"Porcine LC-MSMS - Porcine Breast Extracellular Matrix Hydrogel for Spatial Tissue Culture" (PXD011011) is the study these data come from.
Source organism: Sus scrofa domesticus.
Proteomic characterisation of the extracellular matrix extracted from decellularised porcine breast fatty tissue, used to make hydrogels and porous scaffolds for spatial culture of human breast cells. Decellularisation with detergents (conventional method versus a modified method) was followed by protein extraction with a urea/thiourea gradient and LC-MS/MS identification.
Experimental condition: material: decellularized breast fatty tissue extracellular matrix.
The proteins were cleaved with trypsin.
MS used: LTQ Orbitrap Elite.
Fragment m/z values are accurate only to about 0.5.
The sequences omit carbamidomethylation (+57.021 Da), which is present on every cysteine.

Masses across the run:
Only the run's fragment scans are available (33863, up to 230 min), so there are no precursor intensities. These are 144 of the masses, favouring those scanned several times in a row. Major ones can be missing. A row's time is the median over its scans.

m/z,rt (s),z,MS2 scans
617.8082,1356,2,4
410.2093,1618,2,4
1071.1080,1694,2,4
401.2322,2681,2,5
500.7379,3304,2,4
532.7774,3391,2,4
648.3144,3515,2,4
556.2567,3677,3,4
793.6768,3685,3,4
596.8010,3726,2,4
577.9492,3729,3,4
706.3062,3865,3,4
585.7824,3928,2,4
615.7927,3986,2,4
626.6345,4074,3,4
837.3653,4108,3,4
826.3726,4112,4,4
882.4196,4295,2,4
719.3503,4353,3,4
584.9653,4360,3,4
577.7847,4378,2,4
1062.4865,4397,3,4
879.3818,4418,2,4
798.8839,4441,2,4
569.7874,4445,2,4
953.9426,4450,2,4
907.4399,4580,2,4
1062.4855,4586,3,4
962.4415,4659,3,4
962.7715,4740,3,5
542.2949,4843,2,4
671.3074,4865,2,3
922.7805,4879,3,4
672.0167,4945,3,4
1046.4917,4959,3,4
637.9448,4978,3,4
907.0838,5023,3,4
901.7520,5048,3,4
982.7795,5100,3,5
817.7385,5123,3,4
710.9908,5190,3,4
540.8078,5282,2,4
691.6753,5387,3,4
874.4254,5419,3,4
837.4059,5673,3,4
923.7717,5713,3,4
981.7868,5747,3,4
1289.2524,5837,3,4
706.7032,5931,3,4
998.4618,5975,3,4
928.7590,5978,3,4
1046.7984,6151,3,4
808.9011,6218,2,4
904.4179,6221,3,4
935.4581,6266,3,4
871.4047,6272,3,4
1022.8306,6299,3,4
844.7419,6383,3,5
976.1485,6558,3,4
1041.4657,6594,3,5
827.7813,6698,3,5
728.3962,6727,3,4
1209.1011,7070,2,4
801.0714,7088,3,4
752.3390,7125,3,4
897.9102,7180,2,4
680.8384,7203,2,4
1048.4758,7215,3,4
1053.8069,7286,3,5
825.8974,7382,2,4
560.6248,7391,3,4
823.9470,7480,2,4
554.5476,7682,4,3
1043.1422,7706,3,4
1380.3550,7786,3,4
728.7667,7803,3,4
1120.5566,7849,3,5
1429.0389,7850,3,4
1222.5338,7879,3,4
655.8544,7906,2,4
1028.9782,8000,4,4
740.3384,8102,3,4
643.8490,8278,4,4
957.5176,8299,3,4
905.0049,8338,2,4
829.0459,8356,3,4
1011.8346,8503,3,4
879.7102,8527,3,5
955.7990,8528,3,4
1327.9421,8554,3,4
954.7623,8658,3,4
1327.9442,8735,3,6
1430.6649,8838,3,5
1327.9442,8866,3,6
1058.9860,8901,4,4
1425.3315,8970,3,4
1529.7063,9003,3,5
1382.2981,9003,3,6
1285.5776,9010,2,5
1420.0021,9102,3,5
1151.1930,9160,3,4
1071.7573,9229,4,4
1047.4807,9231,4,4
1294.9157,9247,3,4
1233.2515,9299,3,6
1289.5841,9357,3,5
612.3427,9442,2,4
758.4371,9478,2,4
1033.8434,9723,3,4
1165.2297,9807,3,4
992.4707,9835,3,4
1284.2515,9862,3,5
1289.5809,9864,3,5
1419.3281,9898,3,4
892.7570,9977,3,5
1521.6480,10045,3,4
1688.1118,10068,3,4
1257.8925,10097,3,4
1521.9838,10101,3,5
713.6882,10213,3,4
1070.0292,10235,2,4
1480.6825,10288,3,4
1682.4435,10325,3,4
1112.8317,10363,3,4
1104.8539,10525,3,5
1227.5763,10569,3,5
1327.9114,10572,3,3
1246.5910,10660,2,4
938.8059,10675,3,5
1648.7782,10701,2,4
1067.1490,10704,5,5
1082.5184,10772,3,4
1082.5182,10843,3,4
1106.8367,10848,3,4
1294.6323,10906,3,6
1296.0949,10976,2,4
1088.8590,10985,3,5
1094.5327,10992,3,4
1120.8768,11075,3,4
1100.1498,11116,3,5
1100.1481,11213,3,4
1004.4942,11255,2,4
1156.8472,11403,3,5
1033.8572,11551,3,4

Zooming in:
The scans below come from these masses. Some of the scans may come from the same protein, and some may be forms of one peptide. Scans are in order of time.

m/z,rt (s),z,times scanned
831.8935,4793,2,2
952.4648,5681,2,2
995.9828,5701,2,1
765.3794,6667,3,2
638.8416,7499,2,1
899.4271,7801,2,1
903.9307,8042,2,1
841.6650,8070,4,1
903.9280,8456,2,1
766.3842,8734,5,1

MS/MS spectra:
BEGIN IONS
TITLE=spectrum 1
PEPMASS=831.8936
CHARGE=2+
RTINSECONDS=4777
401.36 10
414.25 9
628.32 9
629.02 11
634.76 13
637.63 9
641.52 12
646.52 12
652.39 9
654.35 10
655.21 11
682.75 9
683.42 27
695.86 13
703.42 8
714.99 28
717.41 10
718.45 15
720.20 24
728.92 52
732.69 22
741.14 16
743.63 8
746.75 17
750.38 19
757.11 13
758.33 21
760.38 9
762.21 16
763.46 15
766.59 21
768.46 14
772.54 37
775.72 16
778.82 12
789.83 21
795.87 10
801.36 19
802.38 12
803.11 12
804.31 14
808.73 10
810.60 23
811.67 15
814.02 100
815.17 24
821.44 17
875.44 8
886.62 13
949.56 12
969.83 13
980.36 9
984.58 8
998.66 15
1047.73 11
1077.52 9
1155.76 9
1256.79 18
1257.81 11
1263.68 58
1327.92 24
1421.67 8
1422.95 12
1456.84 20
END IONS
Proposed peptide: LQEETLQREEAEST (very strong, 99%)
Fragment assignments:
y7 821.44
y8 +Q 949.56
y12 1421.67
y13²⁺ +Q 775.72
b8 998.66
b10 +EE 1256.79
b11 +A 1327.92
b12 +E 1456.84
b12²⁺ 728.92
b13²⁺ +S 772.54
b10+i 1257.81

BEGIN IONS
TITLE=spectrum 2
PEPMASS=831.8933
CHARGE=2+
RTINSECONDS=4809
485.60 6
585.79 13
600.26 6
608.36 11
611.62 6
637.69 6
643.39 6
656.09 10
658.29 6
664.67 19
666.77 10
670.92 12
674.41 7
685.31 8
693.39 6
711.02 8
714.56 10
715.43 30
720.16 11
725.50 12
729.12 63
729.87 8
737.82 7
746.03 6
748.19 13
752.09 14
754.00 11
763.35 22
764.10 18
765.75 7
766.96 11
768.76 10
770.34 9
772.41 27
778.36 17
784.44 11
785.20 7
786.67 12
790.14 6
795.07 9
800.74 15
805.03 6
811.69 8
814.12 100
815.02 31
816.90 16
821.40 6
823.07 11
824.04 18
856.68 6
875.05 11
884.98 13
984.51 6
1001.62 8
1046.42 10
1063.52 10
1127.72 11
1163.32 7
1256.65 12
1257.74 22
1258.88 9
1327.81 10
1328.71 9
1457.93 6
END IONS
Same precursor as scan 1. Shared peaks include scan 1's b10, b11, b12²⁺ and y7.
Proposed peptide: LQEETLQREEAEST (very strong, 99%)
Fragment assignments:
y7 821.40
b6 714.56
b9 +QRE 1127.72
b10 +E 1256.65
b11 +A 1327.81
b12²⁺ +E 729.12
precursor-H2O²⁺ 823.07
b11+i 1328.71

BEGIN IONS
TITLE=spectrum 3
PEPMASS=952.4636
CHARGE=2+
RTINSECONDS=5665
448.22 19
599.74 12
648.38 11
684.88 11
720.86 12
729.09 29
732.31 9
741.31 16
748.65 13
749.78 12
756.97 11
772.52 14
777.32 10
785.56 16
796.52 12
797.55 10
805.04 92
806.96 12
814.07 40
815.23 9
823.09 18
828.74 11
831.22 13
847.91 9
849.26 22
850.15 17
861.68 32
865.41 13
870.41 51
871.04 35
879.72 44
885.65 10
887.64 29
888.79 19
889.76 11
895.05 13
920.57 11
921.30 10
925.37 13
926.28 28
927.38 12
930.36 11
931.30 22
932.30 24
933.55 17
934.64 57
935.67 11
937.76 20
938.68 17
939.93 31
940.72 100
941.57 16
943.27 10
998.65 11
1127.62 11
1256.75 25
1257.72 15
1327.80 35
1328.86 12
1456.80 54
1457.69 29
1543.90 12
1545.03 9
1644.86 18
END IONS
Compared with scan 1, the neutral mass is about 241.14 Da heavier. Recurring here: scan 1's b8, b10, b11, b12 and b12²⁺.
Proposed peptide: LQEETLQREEAESTLQ (strong, 95%)
Fragment assignments:
y4 448.22
y6 +AE 648.38
y7 +E 777.32
b8 998.65
b9 +E 1127.62
b10 +E 1256.75
b11 +A 1327.80
b12 +E 1456.80
b12²⁺ 729.09
b13 +S 1543.90
b14 +T 1644.86
b15²⁺ +L 879.72
b14²⁺ or y14-H2O²⁺ 823.09
b10+i 1257.72
b11+i 1328.86
b12+i 1457.69
b13+i 1545.03

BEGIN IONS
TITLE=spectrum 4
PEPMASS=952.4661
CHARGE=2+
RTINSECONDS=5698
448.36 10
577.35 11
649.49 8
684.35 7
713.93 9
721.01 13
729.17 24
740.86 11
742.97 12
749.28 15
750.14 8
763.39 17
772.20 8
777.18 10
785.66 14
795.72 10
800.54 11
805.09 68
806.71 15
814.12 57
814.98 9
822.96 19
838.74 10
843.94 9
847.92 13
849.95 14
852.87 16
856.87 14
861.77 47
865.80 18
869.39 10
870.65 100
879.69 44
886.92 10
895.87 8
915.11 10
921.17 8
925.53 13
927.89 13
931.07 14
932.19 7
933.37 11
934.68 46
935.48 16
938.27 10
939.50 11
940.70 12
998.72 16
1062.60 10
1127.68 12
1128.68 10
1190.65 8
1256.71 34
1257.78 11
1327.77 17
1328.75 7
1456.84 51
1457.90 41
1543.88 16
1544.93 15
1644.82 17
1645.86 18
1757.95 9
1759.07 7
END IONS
The same precursor as scan 3. Shared peaks include that scan's b10, b11, b12, b12²⁺, b13, b14, b15²⁺ and y4.
Proposed peptide: LQEETLQREEAESTLQ (very strong, 99%)
Fragment assignments:
y4 448.36
y5 +E 577.35
y9 1062.60
y10 +Q 1190.65
b8 998.72
b9 +E 1127.68
b10 +E 1256.71
b11 +A 1327.77
b12 +E 1456.84
b12²⁺ 729.17
b13 +S 1543.88
b14 +T 1644.82
b15 +L 1757.95
b15²⁺ 879.69
b14-H2O²⁺ 814.12
b15-H2O²⁺ 870.65
b14²⁺ or y14-H2O²⁺ 822.96
b9+i 1128.68
b10+i 1257.78
b11+i 1328.75
b12+i 1457.90
b13+i 1544.93
b15+i 1759.07

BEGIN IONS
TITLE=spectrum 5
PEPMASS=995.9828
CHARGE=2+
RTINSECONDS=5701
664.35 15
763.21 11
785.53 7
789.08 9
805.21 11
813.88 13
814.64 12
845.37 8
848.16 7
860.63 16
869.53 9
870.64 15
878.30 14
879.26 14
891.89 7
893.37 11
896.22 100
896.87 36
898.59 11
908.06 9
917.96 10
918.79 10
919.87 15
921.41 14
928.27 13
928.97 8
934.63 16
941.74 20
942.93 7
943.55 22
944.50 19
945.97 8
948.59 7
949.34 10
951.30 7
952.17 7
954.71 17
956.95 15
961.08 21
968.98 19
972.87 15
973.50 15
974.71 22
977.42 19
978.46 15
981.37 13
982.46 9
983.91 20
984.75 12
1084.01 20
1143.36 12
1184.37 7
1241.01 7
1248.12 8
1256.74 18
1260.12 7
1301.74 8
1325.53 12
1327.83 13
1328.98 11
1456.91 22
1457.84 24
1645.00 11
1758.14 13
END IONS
Relative to scan 4, the neutral mass is about 87.03 Da heavier. Recurring here: that scan's b10, b11, b12, b14 and b15. Shifted by that mass: that scan's y5 to 664.35 (y6 here).
Proposed peptide: LQEETLQREEAESTLQS (weak, 55%)
Fragment assignments:
y6 664.35
b10 1256.74
b11 +A 1327.83
b12 +E 1456.91
b14 +ST 1645.00
b15 +L 1758.14
b11+i 1328.98
b12+i 1457.84

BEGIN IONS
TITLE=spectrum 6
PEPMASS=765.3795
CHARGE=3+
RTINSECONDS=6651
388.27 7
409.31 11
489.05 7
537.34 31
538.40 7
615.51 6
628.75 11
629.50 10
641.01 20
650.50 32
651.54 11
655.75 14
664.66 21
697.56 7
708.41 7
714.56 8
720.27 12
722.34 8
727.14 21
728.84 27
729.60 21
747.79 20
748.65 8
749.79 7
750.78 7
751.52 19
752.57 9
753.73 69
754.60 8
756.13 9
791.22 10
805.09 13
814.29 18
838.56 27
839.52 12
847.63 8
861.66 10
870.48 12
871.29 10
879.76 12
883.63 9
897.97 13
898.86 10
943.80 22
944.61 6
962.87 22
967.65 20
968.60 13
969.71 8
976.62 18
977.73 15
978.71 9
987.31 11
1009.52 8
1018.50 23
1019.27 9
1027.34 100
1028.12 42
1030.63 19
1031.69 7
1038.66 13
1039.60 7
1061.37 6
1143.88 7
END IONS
Against scan 4, the neutral mass is about 390.20 Da heavier. Recurring here: that scan's b15²⁺. Moved by the same mass: scan 4's y4 to 838.56 (y7 here), y5 to 967.65 (y8 here).
Proposed peptide: LQEETLQREEAESTLQSFR (very strong, 99%)
Fragment assignments:
y3 +SFR 409.31
y4 +Q 537.34
y5 +L 650.50
y6 +T 751.52
y7 +S 838.56
y8 +E 967.65
y9 +A 1038.66
y12²⁺ +REE 727.14
y13²⁺ +Q 791.22
y14²⁺ +L 847.63
y15²⁺ +T 897.97
y16²⁺ +E 962.87
y17²⁺ +E 1027.34
b6 714.56
b11²⁺ 664.66
b15²⁺ 879.76
b16²⁺ +Q 943.80
b17²⁺ +S 987.31
y4+i 538.40
y5+i 651.54
y6+i 752.57
y7+i 839.52
y8+i 968.60
y9+i 1039.60

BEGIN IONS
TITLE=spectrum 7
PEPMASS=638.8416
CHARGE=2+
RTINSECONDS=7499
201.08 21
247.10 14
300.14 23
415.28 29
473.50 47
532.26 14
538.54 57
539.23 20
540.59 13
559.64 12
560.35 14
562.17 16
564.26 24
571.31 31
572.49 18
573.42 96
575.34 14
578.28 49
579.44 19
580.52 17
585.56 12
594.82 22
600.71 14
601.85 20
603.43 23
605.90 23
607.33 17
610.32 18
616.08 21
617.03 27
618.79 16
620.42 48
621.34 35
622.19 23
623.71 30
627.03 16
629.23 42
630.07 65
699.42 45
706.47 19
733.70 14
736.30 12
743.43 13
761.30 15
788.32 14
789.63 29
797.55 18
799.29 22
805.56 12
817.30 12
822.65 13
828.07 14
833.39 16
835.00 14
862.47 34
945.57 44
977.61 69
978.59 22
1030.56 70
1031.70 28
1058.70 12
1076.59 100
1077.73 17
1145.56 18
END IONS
Proposed peptide: SIVDYKPNLDL (very strong, 99%)
Fragment assignments:
y2 +DL 247.10
y5 +PNL 571.31
y6 +K 699.42
y7 +Y 862.47
y8 +D 977.61
y9 +V 1076.59
b2 +SI 201.08
b3 +V 300.14
b4 +D 415.28
b5 +Y 578.28
b6 +K 706.47
b9 +PNL 1030.56
b10 +D 1145.56
b10²⁺ 573.42
b5-H2O 560.35
precursor-H2O²⁺ 630.07
b5+i 579.44
y8+i 978.59
b9+i 1031.70
y9+i 1077.73

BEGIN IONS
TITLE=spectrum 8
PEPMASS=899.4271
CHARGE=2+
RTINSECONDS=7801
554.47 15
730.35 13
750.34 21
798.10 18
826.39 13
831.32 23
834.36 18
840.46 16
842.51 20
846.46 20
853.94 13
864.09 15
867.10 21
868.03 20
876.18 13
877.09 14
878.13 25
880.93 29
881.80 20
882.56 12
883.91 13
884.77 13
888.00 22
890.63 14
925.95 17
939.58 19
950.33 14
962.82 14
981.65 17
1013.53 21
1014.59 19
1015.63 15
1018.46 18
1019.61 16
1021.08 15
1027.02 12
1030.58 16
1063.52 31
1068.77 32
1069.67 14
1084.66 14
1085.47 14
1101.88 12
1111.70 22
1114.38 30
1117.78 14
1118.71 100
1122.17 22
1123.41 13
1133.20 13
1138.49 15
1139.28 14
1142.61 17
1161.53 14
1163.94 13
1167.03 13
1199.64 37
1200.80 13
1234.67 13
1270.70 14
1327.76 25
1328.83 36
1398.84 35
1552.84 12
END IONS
Proposed peptide: VSNVAGAMECSADLFVK (very strong, 99%)
Fragment assignments:
y8 939.58
y9 +E 1068.77
y10 +M 1199.64
y11 +A 1270.70
y12 +G 1327.76
y13 +A 1398.84
b15 1552.84
b9-NH3 842.51
precursor-H2O²⁺ 890.63
y9+i 1069.67
y10+i 1200.80

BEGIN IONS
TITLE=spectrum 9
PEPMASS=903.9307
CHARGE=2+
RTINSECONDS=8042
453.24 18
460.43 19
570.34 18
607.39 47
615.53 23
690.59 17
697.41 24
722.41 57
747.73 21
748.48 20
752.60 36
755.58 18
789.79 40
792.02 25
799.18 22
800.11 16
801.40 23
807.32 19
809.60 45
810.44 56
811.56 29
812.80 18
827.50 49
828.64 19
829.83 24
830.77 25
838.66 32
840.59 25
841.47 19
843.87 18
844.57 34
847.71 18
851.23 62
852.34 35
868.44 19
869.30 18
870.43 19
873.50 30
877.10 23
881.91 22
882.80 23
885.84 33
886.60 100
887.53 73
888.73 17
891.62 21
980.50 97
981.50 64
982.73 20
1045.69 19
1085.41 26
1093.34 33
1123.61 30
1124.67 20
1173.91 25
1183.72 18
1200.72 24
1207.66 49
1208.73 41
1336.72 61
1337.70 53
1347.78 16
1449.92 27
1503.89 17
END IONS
Proposed peptide: AGTQIENIEEDFRDGL (very strong, 99%)
Fragment assignments:
y4 460.43
y5 +F 607.39
y6 +D 722.41
y8 +EE 980.50
y10 +NI 1207.66
y11 +E 1336.72
y15²⁺ 868.44
b8 827.50
b11 +EED 1200.72
b12 +F 1347.78
b13 +R 1503.89
b13²⁺ 752.60
b15²⁺ +DG 838.66
b5-H2O 453.24
b7-NH3 697.41
b8+i 828.64
y8+i 981.50
y10+i 1208.73
y11+i 1337.70

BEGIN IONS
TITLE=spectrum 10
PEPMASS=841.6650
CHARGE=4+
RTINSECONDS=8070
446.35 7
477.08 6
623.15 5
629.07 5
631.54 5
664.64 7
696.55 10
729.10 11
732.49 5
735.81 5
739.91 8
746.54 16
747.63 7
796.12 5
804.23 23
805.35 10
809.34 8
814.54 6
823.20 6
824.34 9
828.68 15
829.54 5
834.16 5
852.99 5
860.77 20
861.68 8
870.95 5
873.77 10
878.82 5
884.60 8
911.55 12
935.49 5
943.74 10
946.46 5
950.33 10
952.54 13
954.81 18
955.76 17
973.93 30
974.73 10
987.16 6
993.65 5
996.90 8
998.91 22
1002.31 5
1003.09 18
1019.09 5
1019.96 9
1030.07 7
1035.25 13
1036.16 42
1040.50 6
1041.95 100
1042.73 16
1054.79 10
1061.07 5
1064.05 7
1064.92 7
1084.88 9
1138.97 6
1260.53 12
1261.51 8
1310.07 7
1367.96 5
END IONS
Proposed peptide: LQEETLQREEAESTLQSFRQDVDNASLAR (very strong, 99%)
Fragment assignments:
y4 446.35
y6 +NA 631.54
y13²⁺ 739.91
y14²⁺ +Q 804.23
y15²⁺ +L 860.77
y17²⁺ +ST 954.81
y18²⁺ +E 1019.09
y19²⁺ +A 1054.79
y27³⁺ 1041.95
b12²⁺ 729.10
b16²⁺ 943.74
b17²⁺ +S 987.16
b21²⁺ 1260.53
b22³⁺ +V 873.77
b7-H2O 824.34
y12²⁺ or b6-H2O 696.55
y7 or y20³⁺ 746.54

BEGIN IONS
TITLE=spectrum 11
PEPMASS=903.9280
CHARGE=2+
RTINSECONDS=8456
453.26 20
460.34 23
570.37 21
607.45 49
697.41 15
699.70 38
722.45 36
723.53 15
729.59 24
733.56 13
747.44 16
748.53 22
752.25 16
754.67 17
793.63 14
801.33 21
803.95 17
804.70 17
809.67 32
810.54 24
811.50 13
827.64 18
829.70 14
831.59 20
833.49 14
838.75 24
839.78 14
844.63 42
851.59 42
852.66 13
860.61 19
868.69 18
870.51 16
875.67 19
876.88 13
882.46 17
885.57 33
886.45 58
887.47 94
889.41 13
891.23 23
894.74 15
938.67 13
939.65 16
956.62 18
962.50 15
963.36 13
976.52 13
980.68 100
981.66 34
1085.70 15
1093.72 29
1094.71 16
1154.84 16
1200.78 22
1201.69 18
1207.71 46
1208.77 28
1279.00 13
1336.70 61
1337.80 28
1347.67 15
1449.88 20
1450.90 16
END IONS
The same precursor as scan 9, but 7 min later. Recurring here: scan 9's b12, y4, y5, y6, y8, y10, y11 and y15²⁺.
Proposed peptide: AGTQIENIEEDFRDGL (very strong, 99%)
Fragment assignments:
y4 460.34
y5 +F 607.45
y6 +D 722.45
y7 +E 851.59
y8 +E 980.68
y9 +I 1093.72
y10 +N 1207.71
y11 +E 1336.70
y12 +I 1449.88
y15²⁺ +GTQ 868.69
b8 827.64
b9 +E 956.62
b10 +E 1085.70
b11 +D 1200.78
b12 +F 1347.67
y7-H2O 833.49
b7-NH3 697.41
b9-H2O 938.67
b9-NH3 939.65
y6+i 723.53
y7+i 852.66
y8+i 981.66
y9+i 1094.71
b11+i 1201.69
y10+i 1208.77
y11+i 1337.80
y12+i 1450.90

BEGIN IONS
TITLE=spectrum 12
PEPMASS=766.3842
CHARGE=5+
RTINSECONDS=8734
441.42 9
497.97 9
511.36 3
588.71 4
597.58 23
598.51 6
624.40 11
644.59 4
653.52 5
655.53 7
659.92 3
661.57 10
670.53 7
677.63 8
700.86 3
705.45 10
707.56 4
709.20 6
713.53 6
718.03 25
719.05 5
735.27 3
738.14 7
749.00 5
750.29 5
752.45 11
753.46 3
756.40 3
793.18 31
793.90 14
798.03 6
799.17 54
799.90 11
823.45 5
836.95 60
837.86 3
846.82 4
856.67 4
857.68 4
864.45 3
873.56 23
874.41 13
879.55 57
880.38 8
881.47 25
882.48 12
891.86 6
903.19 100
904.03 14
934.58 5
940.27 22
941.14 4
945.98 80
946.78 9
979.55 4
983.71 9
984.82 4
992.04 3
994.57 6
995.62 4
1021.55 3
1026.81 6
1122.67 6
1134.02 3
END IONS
Proposed peptide: HDEEIQELQAQIQEQHVQIDMDVSKPDLTAALR (very strong, 99%)
Fragment assignments:
y6 644.59
y8 +PD 856.67
y21³⁺ 799.17
y23³⁺ +QI 879.55
y24³⁺ +A 903.19
y25³⁺ +Q 945.98
b4 511.36
b5 +I 624.40
b6 +Q 752.45
b7 +E 881.47
b7²⁺ 441.42
b8 +L 994.57
b8²⁺ 497.97
b9 +Q 1122.67
b10²⁺ +A 597.58
b11²⁺ +Q 661.57
b12²⁺ +I 718.03
b7-NH3 864.45
b6+i 753.46
b7+i 882.48
b8+i 995.62

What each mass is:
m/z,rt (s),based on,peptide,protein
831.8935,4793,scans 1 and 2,LQEETLQREEAEST,VIM
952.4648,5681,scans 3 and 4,LQEETLQREEAESTLQ,VIM
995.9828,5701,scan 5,LQEETLQREEAESTLQS (uncertain),"VIM, if the peptide is right"
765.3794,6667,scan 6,LQEETLQREEAESTLQSFR,VIM
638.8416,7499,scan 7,SIVDYKPNLDL,Alpha-actinin-4 isoform 1 (A0A481CHK3)
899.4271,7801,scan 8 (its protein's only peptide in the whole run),VSNVAGAMECSADLFVK,Ig-like domain-containing protein (A0A5G2QM05) (rests on one peptide)
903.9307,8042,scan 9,AGTQIENIEEDFRDGL,Alpha-actinin-4 isoform 1 (A0A481CHK3)
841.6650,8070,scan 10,LQEETLQREEAESTLQSFRQDVDNASLAR,VIM
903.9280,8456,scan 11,AGTQIENIEEDFRDGL,Alpha-actinin-4 isoform 1 (A0A481CHK3)
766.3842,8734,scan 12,HDEEIQELQAQIQEQHVQIDMDVSKPDLTAALR,VIM

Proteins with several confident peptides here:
- Scans 1, 2, 3, 4, 6, 10 and 12: 5 peptides of Vimentin (VIM, P02543). These scans cover residues 189-217 and 238-270 of its 466 residues. Scan 5 may belong here too.
- Scans 7, 9 and 11: 2 peptides of Alpha-actinin-4 isoform 1 (A0A481CHK3). These scans cover residues 48-63 and 677-687 of its 892 residues.